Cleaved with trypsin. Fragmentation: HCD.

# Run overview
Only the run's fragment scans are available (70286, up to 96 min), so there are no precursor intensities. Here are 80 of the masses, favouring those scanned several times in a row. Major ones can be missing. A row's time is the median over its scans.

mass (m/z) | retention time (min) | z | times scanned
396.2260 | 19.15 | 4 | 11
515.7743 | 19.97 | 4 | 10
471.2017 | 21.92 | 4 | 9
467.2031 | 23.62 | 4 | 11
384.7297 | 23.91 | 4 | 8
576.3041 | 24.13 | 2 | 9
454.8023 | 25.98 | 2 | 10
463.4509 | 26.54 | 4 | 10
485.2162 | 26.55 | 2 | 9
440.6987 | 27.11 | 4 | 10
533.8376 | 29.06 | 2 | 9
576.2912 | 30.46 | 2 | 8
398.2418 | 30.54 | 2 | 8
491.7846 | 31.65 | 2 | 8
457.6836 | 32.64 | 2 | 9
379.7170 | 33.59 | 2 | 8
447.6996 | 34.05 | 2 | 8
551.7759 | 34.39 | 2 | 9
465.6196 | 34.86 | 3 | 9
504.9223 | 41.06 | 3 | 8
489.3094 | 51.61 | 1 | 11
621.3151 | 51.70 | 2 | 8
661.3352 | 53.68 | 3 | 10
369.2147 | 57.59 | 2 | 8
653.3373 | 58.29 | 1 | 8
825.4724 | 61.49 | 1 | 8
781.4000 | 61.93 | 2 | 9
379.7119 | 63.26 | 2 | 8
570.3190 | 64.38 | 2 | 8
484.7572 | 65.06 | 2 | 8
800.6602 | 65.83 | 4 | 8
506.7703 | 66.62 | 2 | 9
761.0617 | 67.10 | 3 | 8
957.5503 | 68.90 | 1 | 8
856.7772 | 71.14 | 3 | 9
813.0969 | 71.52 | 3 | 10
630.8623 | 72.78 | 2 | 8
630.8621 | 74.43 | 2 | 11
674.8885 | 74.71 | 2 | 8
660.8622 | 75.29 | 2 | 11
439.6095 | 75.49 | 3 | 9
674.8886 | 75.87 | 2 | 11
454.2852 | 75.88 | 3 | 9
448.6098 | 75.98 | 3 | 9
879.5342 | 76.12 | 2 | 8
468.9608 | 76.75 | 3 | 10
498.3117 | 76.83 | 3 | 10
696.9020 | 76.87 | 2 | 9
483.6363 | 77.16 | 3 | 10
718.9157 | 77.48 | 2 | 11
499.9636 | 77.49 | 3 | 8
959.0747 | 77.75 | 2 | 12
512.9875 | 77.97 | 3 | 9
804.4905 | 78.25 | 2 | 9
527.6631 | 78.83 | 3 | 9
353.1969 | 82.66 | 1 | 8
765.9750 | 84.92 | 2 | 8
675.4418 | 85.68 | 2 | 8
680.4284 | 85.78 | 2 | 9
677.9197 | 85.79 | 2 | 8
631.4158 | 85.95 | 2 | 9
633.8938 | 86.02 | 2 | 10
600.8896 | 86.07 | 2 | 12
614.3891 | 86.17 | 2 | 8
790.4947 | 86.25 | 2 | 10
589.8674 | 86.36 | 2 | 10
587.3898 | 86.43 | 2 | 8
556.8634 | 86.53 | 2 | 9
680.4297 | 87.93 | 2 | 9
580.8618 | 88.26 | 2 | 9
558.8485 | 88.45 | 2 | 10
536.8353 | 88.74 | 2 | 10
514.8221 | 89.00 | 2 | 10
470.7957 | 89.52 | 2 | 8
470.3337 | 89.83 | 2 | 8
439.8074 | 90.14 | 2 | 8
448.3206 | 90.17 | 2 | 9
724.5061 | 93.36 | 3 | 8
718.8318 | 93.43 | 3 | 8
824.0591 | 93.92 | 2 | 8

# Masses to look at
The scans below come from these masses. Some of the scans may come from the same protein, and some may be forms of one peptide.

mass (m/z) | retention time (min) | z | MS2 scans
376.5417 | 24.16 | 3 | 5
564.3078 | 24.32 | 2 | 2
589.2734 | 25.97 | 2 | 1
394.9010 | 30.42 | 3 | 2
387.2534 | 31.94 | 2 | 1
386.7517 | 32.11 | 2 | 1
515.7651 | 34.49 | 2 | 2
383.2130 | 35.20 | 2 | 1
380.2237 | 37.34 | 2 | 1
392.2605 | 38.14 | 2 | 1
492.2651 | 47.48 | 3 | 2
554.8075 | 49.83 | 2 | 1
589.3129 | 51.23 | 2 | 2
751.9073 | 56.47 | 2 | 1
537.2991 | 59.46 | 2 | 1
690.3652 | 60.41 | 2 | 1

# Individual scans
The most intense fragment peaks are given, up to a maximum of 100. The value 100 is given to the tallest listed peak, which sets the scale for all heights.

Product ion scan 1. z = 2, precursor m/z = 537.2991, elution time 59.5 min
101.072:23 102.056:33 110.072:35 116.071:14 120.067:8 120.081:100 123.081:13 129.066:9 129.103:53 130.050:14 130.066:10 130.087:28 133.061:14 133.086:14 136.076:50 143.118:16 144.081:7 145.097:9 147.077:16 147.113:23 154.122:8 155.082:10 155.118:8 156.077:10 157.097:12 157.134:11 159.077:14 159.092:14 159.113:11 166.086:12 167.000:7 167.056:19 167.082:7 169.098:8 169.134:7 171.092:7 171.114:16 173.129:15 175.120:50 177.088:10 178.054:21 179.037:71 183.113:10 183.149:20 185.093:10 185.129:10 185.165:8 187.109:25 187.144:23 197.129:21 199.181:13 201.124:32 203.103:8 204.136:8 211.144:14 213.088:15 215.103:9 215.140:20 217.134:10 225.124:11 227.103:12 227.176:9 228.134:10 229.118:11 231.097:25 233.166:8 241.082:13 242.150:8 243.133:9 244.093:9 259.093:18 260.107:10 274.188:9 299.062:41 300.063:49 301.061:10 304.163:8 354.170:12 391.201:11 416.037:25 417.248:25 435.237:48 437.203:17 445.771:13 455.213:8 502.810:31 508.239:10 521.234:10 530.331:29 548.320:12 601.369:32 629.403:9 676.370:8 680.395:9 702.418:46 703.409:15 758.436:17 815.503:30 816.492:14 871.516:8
Suggested sequence: EELTALLER - secure
Ion assignments:
ion	m/z
a1	102.056
y1	175.120
a2	231.097
b2-H2O	241.082
b2	259.093
y2	304.163
b3-H2O	354.170
y3	417.248
b4-H2O	455.213
y4	530.331
y5	601.369
y6	702.418
y7	815.503

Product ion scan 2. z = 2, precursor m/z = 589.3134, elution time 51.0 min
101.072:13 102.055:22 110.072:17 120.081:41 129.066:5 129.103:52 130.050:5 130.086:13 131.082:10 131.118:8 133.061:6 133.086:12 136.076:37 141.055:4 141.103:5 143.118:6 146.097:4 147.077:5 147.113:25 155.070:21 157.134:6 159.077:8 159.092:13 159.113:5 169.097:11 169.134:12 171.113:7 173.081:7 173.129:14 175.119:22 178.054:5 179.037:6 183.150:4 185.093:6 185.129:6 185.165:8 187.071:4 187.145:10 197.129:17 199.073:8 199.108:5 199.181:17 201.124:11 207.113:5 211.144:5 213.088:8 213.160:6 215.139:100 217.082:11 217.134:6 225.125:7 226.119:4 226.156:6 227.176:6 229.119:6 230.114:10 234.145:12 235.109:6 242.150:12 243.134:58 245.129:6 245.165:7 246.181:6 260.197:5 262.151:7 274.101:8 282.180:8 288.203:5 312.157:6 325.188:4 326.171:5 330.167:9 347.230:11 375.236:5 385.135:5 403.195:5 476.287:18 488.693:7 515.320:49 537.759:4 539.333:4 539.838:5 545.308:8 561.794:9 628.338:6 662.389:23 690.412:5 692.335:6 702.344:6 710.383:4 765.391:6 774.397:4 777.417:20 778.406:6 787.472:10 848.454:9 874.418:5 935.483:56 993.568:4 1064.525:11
Suggested sequence: LESADFPALSK - secure
Ion assignments:
ion	m/z
immonium E	102.055
immonium F	120.081
y1-H2O	129.103
y1-NH3	130.086
y1	147.113
a2	215.139
b2-H2O	225.125
y2	234.145
b2	243.134
int SAD	274.101
int PAL	282.180
b3-H2O	312.157
b3	330.167
y3	347.230
y5	515.320
y6	662.389
y7	777.417
y8	848.454
y9	935.483
y10	1064.525

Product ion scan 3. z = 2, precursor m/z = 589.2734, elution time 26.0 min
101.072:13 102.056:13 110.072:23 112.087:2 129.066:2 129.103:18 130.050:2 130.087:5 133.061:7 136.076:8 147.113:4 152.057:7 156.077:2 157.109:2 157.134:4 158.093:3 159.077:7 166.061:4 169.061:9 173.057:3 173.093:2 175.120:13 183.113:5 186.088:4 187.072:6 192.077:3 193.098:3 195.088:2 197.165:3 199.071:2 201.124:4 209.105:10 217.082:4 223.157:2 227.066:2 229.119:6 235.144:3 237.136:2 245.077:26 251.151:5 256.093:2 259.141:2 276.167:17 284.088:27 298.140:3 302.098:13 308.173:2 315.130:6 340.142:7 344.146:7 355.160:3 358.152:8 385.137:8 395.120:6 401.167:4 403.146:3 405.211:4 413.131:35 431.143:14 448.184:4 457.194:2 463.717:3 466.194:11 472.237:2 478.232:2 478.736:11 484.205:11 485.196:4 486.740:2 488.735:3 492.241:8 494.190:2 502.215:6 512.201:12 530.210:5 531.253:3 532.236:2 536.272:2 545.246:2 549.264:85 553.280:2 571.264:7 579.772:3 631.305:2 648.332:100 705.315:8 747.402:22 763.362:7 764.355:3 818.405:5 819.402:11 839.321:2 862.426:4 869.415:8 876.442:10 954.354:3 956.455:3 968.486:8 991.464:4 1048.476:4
Suggested sequence: EGDEVVGSETR - secure
Ion assignments:
ion	m/z
a1	102.056
immonium R-NH3	112.087
y1-H2O	157.109
y1-NH3	158.093
a2	159.077
b2-H2O	169.061
int GD	173.057
y1	175.120
b2	187.072
int SE-H2O	199.071
int EV-CO	201.124
int SE	217.082
int DE-H2O	227.066
int EV	229.119
int DE	245.077
y2-NH3	259.141
y2	276.167
b3-H2O	284.088
b3	302.098
int DEV	344.146
int GDEV	401.167
a4	403.146
y3	405.211
b4-H2O	413.131
b4	431.143
y4	492.241
a5	502.215
b5-H2O	512.201
b5	530.210
y5-H2O	531.253
y5-NH3	532.236
y5	549.264
y6-NH3	631.305
y6	648.332
y7	747.402
y8	876.442
y9	991.464

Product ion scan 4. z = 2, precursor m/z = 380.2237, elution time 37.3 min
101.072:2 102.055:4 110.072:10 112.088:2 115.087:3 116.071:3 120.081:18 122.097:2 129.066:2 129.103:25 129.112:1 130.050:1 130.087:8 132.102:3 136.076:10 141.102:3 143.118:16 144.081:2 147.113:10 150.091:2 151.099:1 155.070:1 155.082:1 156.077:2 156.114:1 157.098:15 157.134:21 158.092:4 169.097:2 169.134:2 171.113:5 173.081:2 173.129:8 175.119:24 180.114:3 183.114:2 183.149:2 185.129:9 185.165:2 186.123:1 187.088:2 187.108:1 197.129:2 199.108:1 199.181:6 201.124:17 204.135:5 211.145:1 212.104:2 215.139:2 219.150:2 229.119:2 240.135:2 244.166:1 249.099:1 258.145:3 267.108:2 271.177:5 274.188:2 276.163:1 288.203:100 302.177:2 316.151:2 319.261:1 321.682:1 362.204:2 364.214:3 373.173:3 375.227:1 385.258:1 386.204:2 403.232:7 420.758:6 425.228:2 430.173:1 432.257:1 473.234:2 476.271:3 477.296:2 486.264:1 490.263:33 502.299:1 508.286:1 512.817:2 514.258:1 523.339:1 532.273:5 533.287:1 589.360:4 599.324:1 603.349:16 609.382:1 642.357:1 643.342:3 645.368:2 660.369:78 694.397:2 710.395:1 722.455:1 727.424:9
Suggested sequence: VGISDIR - secure
Ion assignments:
ion	m/z
immonium R-NH3	112.088
a2	129.103
immonium R	129.112
int GI-CO	143.118
b2	157.098
y1-NH3	158.092
int GI	171.113
int IS-CO	173.129
y1	175.119
int IS-H2O	183.114
int IS	201.124
int DI	229.119
int GIS-H2O	240.135
int GIS	258.145
y2-NH3	271.177
y2	288.203
y5++	302.177
int ISD	316.151
y6-H2O++	321.682
int GISD	373.173
y3-NH3	386.204
y3	403.232
y4-NH3	473.234
y4	490.263
y5	603.349
y6-H2O	642.357
y6-NH3	643.342
y6	660.369

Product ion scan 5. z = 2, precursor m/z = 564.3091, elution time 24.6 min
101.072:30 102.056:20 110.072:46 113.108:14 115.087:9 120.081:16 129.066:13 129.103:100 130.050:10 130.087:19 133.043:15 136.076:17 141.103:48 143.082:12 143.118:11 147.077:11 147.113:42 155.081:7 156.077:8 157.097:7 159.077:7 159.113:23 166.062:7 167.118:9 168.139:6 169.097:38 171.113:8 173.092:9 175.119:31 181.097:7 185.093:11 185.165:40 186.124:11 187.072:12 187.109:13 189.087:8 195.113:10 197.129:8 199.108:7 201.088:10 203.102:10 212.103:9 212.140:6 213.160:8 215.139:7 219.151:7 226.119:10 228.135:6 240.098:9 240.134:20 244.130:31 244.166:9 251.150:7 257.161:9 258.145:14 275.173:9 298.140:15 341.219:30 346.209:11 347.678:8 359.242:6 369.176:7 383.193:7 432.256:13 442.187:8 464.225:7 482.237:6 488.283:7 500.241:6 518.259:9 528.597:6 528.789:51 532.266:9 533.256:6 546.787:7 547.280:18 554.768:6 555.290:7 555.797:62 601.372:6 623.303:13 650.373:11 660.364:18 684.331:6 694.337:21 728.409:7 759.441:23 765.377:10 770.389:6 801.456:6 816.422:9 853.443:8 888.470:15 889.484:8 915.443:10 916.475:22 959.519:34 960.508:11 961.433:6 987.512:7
Suggested sequence: APAEVIDKER - secure
Ion assignments:
ion	m/z
immonium E	102.056
a2	141.103
b2	169.097
y1	175.119
a3	212.140
b3	240.134
int PAE	298.140
b4	369.176
y3	432.256
y9++	528.789
y4	547.280
precursor-NH3++	555.797
y5	660.364
y6	759.441
y7	888.470
y8	959.519

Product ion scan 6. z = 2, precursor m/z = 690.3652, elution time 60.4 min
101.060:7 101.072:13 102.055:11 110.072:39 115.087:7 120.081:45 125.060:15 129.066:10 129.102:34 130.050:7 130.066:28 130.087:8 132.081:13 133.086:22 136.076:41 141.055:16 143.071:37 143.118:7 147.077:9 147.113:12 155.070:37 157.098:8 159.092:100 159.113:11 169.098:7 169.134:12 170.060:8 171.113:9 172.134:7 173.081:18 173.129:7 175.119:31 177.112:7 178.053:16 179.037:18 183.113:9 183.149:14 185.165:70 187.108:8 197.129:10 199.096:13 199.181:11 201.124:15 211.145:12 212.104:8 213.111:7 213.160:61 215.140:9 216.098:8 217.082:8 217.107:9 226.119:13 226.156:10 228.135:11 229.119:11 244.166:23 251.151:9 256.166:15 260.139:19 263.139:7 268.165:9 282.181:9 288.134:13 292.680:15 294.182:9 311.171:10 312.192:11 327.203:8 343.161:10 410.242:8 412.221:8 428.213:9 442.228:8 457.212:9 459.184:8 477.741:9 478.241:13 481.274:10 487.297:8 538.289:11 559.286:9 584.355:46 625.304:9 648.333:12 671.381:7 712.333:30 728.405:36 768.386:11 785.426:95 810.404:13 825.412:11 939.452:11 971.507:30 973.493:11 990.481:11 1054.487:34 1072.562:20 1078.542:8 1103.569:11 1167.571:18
Suggested sequence: VLIDNLSFSM[Oxidation]PK - probable
Ion assignments:
ion	m/z
immonium F	120.081
y1-H2O	129.102
y1-NH3	130.087
y1	147.113
a2	185.165
b2	213.160
y2-H2O	226.156
y2	244.166
y3-CH4SO	327.203
int IDN	343.161
b5-NH3	538.289
y5	625.304
y6-CH4SO	648.333
y6	712.333
y7	825.412
y8	939.452
y9	1054.487
b10-CH4SO	1072.562
y10-CH4SO	1103.569
y10	1167.571

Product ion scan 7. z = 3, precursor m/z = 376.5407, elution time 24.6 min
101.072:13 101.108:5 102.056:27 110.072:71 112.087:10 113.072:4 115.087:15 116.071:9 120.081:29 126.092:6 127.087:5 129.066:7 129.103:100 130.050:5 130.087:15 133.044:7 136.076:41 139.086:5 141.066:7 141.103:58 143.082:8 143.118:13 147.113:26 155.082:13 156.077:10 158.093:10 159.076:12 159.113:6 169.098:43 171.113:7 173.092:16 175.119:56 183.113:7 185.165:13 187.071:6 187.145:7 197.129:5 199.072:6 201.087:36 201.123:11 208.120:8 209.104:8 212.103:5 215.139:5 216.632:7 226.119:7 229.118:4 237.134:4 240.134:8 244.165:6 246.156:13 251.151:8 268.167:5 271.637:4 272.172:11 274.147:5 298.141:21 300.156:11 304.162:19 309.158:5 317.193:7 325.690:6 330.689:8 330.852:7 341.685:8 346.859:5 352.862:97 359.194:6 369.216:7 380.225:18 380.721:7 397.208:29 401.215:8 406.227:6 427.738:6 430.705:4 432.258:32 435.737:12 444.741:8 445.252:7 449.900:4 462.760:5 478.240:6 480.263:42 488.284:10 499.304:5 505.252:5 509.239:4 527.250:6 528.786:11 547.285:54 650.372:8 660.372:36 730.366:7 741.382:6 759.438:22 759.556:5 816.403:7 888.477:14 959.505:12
Same neutral mass as scan 5, at another charge and at about the same time. Recurring here: that scan's b3, y1, y3, y4, y5, y6, y7 and y9++.
Suggested sequence: APAEVIDKER - secure
Ion assignments:
ion	m/z
immonium K	101.108
immonium E	102.056
immonium R-NH3	112.087
a2	141.103
y1-NH3	158.093
b2	169.098
y1	175.119
y3-NH3++	208.120
y3++	216.632
b3	240.134
y4++	274.147
int PAE	298.141
int AEV	300.156
y2	304.162
y5++	330.689
y9+++	352.862
y6++	380.225
int PAEV	397.208
y3	432.258
y7-H2O++	435.737
y7++	444.741
y8++	480.263
y9++	528.786
y4	547.285
y5	660.372
y6	759.438
y7	888.477

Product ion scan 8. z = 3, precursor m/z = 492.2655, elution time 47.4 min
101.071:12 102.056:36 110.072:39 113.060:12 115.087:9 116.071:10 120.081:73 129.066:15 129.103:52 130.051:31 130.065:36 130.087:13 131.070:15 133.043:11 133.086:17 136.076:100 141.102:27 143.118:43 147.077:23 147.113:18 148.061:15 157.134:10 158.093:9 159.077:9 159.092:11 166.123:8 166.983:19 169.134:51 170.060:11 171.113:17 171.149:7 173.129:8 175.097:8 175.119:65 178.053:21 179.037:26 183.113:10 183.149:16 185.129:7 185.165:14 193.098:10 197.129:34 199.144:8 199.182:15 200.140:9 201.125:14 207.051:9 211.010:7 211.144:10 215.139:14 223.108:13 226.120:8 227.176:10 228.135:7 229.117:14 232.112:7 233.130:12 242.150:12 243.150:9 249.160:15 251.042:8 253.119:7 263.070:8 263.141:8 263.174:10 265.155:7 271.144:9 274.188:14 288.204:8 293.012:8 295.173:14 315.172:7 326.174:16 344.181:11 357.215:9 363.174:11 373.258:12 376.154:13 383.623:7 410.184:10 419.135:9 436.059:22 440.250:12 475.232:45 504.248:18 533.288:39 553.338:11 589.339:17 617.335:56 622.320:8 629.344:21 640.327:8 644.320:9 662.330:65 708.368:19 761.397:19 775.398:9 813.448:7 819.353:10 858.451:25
Suggested sequence: KLDM[Oxidation]IPVEC[Carbamidomethyl]VVR - secure
Ion assignments:
ion	m/z
immonium E	102.056
immonium C(cam)	133.043
y1-NH3	158.093
y1	175.119
y2	274.188
b3	357.215
y3	373.258
b4-CH4SO	440.250
b4	504.248
y4	533.288
b5-CH4SO	553.338
a5	589.339
b5	617.335
y5-H2O	644.320
y5	662.330
y6	761.397
b7	813.448
y7	858.451

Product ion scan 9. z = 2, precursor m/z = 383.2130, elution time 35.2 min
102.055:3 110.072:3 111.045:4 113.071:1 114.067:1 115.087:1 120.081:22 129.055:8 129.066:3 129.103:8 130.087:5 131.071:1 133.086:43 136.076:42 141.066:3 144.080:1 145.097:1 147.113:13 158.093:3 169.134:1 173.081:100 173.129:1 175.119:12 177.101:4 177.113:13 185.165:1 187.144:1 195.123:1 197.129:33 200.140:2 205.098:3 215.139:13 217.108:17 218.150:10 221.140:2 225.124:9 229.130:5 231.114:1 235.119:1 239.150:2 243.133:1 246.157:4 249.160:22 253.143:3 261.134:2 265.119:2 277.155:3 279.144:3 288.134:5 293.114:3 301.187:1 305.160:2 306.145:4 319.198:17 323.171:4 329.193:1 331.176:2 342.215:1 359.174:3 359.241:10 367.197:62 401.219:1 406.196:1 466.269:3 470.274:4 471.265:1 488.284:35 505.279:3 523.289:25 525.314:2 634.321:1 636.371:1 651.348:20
Suggested sequence: ELGFTAK - secure
Ion assignments:
ion	m/z
a1	102.055
immonium F	120.081
y1-H2O	129.103
y1-NH3	130.087
y1	147.113
y2-H2O	200.140
a2	215.139
y2	218.150
b2-H2O	225.124
b2	243.133
y5-H2O++	253.143
y3-H2O	301.187
y3	319.198
y4	466.269
y5-H2O	505.279
y5	523.289
y6	636.371

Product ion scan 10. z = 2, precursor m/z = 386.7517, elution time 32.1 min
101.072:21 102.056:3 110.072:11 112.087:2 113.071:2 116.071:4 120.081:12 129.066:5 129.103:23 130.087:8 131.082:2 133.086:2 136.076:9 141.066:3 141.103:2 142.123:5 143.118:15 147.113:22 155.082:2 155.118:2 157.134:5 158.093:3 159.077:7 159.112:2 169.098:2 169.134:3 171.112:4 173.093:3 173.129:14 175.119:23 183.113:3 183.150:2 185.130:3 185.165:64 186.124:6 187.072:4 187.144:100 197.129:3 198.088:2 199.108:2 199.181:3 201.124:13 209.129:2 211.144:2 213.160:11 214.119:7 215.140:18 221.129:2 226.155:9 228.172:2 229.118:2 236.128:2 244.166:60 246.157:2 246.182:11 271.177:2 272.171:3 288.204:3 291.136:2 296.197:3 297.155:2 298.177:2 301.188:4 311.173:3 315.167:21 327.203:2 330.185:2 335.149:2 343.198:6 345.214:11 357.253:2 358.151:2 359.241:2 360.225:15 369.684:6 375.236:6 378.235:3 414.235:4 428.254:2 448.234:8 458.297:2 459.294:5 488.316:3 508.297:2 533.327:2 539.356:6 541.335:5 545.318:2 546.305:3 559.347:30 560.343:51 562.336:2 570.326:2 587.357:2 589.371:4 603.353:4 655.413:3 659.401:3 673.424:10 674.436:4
Suggested sequence: VITVNVK - probable
Ion assignments:
ion	m/z
y1-H2O	129.103
y1-NH3	130.087
y1	147.113
a2	185.165
b2	213.160
y2-H2O	228.172
y2	246.182
b3-H2O	296.197
int TVN-H2O	297.155
int TVN	315.167
y3-NH3	343.198
y3	360.225
precursor-NH3++	378.235
int TVNV	414.235
int ITVN	428.254
y4	459.294
y5	560.343
y6-H2O	655.413
y6	673.424

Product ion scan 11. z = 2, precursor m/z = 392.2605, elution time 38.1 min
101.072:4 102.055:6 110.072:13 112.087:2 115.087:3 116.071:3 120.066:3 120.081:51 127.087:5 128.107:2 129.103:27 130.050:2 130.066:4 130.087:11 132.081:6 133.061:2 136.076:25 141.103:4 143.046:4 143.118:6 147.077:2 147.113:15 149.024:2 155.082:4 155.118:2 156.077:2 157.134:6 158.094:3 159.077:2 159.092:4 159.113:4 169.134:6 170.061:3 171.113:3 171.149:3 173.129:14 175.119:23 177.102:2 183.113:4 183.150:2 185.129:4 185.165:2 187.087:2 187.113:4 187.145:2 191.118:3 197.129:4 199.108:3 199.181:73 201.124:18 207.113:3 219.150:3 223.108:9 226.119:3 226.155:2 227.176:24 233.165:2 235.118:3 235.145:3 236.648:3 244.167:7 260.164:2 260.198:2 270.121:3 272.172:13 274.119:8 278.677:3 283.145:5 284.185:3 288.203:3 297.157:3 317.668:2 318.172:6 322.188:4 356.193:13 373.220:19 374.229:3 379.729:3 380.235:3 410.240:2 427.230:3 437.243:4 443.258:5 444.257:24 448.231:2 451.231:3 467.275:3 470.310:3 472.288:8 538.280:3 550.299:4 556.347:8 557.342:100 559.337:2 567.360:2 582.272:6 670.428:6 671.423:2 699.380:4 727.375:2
Suggested sequence: LILAPTR - secure
Ion assignments:
ion	m/z
immonium R-NH3	112.087
y1-NH3	158.094
y1	175.119
a2	199.181
b2	227.176
y3-NH3	356.193
y3	373.220
y4-NH3	427.230
y4	444.257
y5	557.342
y6	670.428

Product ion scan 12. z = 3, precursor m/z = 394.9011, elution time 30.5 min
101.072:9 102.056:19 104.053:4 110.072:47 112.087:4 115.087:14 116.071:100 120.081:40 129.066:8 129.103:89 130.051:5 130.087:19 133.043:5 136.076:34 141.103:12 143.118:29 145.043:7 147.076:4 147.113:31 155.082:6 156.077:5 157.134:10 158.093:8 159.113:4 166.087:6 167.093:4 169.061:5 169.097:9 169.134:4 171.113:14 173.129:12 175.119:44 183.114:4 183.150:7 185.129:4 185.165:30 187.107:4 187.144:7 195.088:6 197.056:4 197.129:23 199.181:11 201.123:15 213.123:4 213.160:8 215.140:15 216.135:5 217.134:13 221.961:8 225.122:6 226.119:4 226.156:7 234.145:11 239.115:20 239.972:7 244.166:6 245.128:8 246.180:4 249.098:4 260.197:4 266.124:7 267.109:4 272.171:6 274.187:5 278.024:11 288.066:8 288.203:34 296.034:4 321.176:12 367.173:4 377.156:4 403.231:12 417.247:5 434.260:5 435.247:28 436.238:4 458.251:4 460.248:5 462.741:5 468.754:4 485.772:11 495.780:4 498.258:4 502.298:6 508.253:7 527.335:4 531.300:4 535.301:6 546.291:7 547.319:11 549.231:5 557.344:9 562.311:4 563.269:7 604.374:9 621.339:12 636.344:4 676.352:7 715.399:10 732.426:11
Suggested sequence: IVTHQGLLSSK - secure
Ion assignments:
ion	m/z
immonium Q	101.072
immonium H	110.072
y1-H2O	129.103
y1-NH3	130.087
y1	147.113
a2	185.165
b2	213.160
y2-H2O	216.135
b4-H2O++	217.134
y2	234.145
y3	321.176
int THQ	367.173
y4	434.260
y8++	435.247
y9++	485.772
y10++	535.301
y6	604.374
b6	636.344
y7-NH3	715.399
y7	732.426

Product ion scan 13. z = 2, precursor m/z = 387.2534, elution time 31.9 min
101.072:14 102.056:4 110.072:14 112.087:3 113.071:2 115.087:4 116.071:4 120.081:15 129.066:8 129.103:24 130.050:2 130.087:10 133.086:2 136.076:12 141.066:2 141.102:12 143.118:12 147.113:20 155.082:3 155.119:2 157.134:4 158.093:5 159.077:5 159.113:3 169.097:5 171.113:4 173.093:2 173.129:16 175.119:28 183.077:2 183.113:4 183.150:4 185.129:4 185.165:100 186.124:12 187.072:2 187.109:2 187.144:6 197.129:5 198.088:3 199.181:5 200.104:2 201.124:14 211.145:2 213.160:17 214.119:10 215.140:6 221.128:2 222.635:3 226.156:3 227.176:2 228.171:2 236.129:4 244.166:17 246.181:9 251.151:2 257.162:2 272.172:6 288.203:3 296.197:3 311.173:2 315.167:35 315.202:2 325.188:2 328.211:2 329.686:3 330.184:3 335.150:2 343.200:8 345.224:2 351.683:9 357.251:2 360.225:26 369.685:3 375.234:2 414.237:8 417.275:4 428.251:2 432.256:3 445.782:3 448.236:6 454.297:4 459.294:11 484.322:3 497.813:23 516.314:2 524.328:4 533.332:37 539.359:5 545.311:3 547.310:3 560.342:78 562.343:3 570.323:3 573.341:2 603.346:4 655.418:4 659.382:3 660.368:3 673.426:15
Suggested sequence: VITVNVK via the M+1 peak - secure
Ion assignments:
ion	m/z
y1-H2O	129.103
y1-NH3	130.087
y1	147.113
a2	185.165
b2	213.160
y2-H2O	228.171
y2	246.181
b3-H2O	296.197
int TVN	315.167
y6-H2O++	328.211
y3-NH3	343.200
y3	360.225
int TVNV	414.237
int ITVN	428.251
y4	459.294
y5	560.342
y6-H2O	655.418
y6	673.426

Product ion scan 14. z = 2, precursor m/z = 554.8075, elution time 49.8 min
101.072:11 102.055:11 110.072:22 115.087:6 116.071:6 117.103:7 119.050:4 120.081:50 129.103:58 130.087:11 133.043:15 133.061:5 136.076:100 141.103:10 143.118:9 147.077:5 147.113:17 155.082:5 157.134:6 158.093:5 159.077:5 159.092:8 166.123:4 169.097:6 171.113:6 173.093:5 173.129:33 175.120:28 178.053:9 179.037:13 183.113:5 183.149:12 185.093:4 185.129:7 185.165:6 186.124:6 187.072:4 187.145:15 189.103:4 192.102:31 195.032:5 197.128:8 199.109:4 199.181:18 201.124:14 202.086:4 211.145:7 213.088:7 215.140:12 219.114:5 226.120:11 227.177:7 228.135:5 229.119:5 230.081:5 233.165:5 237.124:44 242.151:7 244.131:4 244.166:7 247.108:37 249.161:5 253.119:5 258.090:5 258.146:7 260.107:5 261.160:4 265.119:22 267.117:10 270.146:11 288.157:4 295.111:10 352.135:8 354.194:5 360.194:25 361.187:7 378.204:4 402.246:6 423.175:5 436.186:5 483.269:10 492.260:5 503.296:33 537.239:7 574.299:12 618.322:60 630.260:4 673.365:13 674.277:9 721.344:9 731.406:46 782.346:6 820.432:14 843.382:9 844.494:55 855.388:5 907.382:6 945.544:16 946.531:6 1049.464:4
Suggested sequence: YTLIDTAGVR - secure
Ion assignments:
ion	m/z
immonium Y	136.076
y1-NH3	158.093
y1	175.120
int AGV	228.135
a2	237.124
b2-H2O	247.108
b2	265.119
b3-H2O	360.194
b3	378.204
y4	402.246
y5	503.296
y6	618.322
y7	731.406
y8	844.494
y9	945.544

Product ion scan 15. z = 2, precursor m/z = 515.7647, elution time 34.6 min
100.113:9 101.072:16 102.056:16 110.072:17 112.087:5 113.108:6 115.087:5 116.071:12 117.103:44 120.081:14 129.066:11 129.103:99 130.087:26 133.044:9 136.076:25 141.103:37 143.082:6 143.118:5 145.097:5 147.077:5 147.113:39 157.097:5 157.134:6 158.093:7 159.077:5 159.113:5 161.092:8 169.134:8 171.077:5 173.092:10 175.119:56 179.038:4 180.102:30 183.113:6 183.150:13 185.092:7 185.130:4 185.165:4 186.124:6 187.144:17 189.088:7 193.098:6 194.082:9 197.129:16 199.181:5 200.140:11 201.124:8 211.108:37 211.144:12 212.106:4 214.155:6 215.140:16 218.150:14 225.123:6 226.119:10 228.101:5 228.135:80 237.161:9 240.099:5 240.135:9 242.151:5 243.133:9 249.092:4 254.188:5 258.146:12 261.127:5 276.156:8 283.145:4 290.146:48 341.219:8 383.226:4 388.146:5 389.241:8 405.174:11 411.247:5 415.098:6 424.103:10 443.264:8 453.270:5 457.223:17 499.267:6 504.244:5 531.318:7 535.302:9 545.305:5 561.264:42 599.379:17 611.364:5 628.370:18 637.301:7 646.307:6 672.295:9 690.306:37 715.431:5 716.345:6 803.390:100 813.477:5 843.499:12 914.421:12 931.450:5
Suggested sequence: VQLEGVDDR - secure
Ion assignments:
ion	m/z
immonium Q	101.072
immonium E	102.056
immonium R-NH3	112.087
y1-NH3	158.093
y1	175.119
a2	200.140
b2-NH3	211.108
b2	228.135
y2	290.146
b3	341.219
y3-NH3	388.146
y3	405.174
y8-H2O++	457.223
y4	504.244
y5	561.264
y6-H2O	672.295
y6	690.306
y7	803.390
y8-NH3	914.421
y8	931.450

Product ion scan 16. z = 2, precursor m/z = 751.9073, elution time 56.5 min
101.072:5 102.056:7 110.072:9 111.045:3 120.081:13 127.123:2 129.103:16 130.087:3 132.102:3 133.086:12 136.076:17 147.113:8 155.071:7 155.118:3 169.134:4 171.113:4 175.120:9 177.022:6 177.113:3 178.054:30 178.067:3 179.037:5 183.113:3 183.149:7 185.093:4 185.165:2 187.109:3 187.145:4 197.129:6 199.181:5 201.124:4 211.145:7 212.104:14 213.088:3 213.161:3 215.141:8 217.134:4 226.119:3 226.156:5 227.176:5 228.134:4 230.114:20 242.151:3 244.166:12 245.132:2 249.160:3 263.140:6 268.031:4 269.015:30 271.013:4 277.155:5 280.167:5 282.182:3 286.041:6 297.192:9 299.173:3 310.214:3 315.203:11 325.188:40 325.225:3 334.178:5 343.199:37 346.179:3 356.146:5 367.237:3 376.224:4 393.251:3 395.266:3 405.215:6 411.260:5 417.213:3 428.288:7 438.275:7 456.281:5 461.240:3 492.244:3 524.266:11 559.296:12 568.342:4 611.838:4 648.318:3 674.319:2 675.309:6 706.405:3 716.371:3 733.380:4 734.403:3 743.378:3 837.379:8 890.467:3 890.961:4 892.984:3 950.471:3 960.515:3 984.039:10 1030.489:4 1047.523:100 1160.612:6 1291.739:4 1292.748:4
Suggested sequence: GATLIPLYDQGQAR - secure
Ion assignments:
ion	m/z
a2	101.072
immonium Y	136.076
y1	175.120
int IP-CO	183.149
int TL-CO	187.145
int TL-H2O	197.129
int LI-CO	199.181
int IP	211.145
b3-H2O	212.104
int TL	215.141
int LI	227.176
b3	230.114
int LY-CO	249.160
int LY	277.155
a4	315.203
b4-H2O	325.188
b4	343.199
a5	428.288
b5-H2O	438.275
b5	456.281
y9++	524.266
y5	559.296
y6	674.319
y8	950.471
y9-NH3	1030.489
y9	1047.523
y10	1160.612

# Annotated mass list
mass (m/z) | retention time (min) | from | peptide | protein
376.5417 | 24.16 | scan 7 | APAEVIDKER | -
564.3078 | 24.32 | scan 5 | APAEVIDKER | -
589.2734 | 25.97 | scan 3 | EGDEVVGSETR | -
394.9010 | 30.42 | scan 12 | IVTHQGLLSSK | -
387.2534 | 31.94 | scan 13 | VITVNVK via the M+1 peak | -
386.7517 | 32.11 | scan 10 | VITVNVK | -
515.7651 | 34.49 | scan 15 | VQLEGVDDR | -
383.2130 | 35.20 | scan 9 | ELGFTAK | -
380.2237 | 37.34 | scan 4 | VGISDIR | -
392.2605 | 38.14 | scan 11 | LILAPTR | EIF4A3 (or a close relative)
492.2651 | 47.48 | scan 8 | KLDM[Oxidation]IPVEC[Carbamidomethyl]VVR | -
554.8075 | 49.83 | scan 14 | YTLIDTAGVR | -
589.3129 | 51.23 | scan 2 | LESADFPALSK | -
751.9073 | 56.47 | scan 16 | GATLIPLYDQGQAR | -
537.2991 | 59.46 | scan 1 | EELTALLER | -
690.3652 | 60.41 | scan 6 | VLIDNLSFSM[Oxidation]PK | -